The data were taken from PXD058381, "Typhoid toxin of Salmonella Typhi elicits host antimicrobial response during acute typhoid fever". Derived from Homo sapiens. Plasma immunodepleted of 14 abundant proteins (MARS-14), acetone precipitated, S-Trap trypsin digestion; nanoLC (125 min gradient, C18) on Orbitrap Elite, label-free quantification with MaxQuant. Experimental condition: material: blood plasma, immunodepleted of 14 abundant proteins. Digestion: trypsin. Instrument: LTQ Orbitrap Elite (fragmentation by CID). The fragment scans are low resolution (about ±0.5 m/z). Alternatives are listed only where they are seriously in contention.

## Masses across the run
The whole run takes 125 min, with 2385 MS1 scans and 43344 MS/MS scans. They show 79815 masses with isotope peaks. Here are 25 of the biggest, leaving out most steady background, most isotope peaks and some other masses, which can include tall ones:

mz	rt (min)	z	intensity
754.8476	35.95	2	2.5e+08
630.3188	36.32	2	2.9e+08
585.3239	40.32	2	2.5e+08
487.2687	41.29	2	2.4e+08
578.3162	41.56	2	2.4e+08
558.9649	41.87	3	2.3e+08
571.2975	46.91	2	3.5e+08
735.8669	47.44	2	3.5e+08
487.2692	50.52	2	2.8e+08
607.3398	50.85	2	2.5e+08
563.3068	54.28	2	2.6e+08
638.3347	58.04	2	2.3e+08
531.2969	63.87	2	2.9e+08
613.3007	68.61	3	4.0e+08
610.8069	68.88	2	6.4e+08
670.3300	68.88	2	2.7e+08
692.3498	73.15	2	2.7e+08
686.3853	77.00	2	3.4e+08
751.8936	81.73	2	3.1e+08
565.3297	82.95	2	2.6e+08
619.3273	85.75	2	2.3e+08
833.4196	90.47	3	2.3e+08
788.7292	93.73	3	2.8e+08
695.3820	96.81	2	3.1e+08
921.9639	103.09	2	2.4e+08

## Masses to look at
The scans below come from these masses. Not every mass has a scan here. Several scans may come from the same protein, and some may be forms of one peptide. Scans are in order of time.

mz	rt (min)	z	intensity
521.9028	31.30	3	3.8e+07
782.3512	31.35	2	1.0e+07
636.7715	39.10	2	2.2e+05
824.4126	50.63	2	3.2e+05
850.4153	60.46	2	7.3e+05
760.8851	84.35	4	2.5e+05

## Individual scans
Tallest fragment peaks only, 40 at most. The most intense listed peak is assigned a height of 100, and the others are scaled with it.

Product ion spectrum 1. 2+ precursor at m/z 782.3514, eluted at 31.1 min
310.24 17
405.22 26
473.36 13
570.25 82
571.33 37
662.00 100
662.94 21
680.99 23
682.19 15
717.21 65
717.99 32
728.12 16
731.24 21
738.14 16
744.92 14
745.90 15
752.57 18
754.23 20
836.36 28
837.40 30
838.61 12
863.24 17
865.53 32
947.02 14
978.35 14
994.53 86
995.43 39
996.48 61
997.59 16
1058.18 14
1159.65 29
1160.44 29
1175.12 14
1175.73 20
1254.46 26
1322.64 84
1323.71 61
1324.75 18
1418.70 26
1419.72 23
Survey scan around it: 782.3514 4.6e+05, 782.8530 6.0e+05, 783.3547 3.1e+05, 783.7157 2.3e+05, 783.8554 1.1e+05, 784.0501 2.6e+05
Assigned peaks:
| m/z | ion |
|---|---|
| 310.24 | y2 |
| 473.36 | y3 |
| 570.25 | y4 |
| 836.36 | y6 |
| 996.48 | y7 |
| 1159.65 | y8 |
| 1322.64 | y9 |
| 662.00 | y9++ |
| 405.22 | b3 |
| 728.12 | b5 |
| 865.53 | b6 |
| 994.53 | b7 |
| 1254.46 | b9 |
| 837.40 | a6 |
| 571.33 | y4 isotope |
| 995.43 | b7 isotope |
| 997.59 | y7 isotope |
| 1323.71 | y9 isotope |
Best hit: IQYYC(cam)HEPYYK (prob. 99%)
Source protein: Complement C1r subcomponent (C1R, P00736)

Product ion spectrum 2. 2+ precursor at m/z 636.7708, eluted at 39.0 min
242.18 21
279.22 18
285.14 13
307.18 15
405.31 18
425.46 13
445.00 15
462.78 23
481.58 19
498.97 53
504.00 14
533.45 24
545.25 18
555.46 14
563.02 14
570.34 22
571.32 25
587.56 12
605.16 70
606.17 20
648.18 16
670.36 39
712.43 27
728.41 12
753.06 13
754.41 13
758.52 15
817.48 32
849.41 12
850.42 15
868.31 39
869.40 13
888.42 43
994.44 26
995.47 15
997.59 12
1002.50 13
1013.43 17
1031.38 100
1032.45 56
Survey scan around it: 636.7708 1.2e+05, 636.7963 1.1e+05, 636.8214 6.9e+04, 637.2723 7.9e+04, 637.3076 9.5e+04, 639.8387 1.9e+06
Compared with scan 1, this peptide measures about 291.16 Da lighter. Recurring here: scan 1's b3, b5 and b7. Shifted by that mass: that scan's y4 to 279.22 (y2 here), y6 to 545.25 (y4 here), y8 to 868.31 (y6 here), y9 to 1031.38 (y7 here).
Assigned peaks:
| m/z | ion |
|---|---|
| 279.22 | y2 |
| 545.25 | y4 |
| 868.31 | y6 |
| 1031.38 | y7 |
| 242.18 | b2 |
| 405.31 | b3 |
| 728.41 | b5 |
| 994.44 | b7 |
| 1013.43 | y7-H2O |
| 869.40 | y6 isotope |
| 995.47 | b7 isotope |
| 1032.45 | y7 isotope |
Best hit: IQYYC(cam)HEPY (prob. 95%)
Source protein: Complement C1r subcomponent (C1R, P00736)

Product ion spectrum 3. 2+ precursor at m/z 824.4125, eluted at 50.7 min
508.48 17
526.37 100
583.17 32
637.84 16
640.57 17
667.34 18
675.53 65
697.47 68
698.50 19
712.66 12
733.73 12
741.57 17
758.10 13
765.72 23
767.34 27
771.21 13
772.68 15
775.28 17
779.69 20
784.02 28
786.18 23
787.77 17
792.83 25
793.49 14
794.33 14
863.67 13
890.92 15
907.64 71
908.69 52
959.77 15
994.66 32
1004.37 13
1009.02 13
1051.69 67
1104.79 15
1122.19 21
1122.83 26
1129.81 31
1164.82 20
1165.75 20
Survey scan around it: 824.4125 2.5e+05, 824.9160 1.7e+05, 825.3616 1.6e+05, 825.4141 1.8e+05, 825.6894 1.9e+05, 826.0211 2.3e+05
Assigned peaks:
| m/z | ion |
|---|---|
| 526.37 | y5 |
| 640.57 | y6 |
| 697.47 | y7 |
| 907.64 | y9 |
| 994.66 | y10 |
| 1051.69 | y11 |
| 1164.82 | y12 |
| 583.17 | y12++ |
| 675.53 | y14++ |
| 741.57 | b7 |
| 508.48 | y5-H2O |
| 793.49 | y8-NH3 |
| 698.50 | y7 isotope |
| 908.69 | y9 isotope |
Best hit: FC(triox)GQLGSPLGNPPGKK (prob. 90%)
Source protein: Complement C1r subcomponent (C1R, P00736)

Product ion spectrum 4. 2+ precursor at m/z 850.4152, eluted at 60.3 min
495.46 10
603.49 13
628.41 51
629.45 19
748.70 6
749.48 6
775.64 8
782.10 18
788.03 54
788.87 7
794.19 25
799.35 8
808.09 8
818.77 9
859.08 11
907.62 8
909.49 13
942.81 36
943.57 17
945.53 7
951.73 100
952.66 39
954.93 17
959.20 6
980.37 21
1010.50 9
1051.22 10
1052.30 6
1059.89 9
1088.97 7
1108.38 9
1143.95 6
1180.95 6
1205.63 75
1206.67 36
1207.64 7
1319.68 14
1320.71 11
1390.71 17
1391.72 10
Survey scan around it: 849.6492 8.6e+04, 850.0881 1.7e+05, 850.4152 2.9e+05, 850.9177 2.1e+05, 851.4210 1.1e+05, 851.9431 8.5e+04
Assigned peaks:
| m/z | ion |
|---|---|
| 749.48 | y5 |
| 909.49 | y6 |
| 980.37 | y7 |
| 1205.63 | y9 |
| 603.49 | y9++ |
| 1319.68 | y10 |
| 1390.71 | y11 |
| 794.19 | y13++ |
| 495.46 | b5 |
| 951.73 | b9 |
| 952.66 | b9 isotope |
| 1206.67 | y9 isotope |
| 1320.71 | y10 isotope |
| 1391.72 | y11 isotope |
Best hit: LPVANPQAC(cam)ENW(diox)LR (prob. 85%)
Source protein: Complement C1r subcomponent (C1R, P00736)

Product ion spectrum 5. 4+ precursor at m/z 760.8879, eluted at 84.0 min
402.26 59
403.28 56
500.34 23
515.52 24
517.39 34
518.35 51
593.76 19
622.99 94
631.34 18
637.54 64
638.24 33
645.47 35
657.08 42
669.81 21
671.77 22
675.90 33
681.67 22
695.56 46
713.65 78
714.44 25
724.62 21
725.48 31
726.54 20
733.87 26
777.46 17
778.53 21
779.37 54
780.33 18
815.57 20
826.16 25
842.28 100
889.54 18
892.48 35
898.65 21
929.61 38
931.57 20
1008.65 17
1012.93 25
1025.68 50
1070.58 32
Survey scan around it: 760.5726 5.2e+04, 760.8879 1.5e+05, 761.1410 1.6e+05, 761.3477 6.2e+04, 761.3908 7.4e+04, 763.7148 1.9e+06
Assigned peaks: none made
Best hit: no reliable match

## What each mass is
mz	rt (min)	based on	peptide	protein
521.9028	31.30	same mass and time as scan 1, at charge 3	IQYYC(cam)HEPYYK	C1R
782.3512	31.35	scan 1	IQYYC(cam)HEPYYK	C1R
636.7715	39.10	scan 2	IQYYC(cam)HEPY	C1R
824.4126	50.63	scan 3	FC(triox)GQLGSPLGNPPGKK	C1R
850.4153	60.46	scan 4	LPVANPQAC(cam)ENW(diox)LR	C1R
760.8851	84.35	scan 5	unknown	-

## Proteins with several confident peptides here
- Scans 1, 2, 3 and 4: 4 peptides of Complement C1r subcomponent (C1R, P00736). These scans cover residues 88-103, 402-412 and 612-625 of its 705 residues.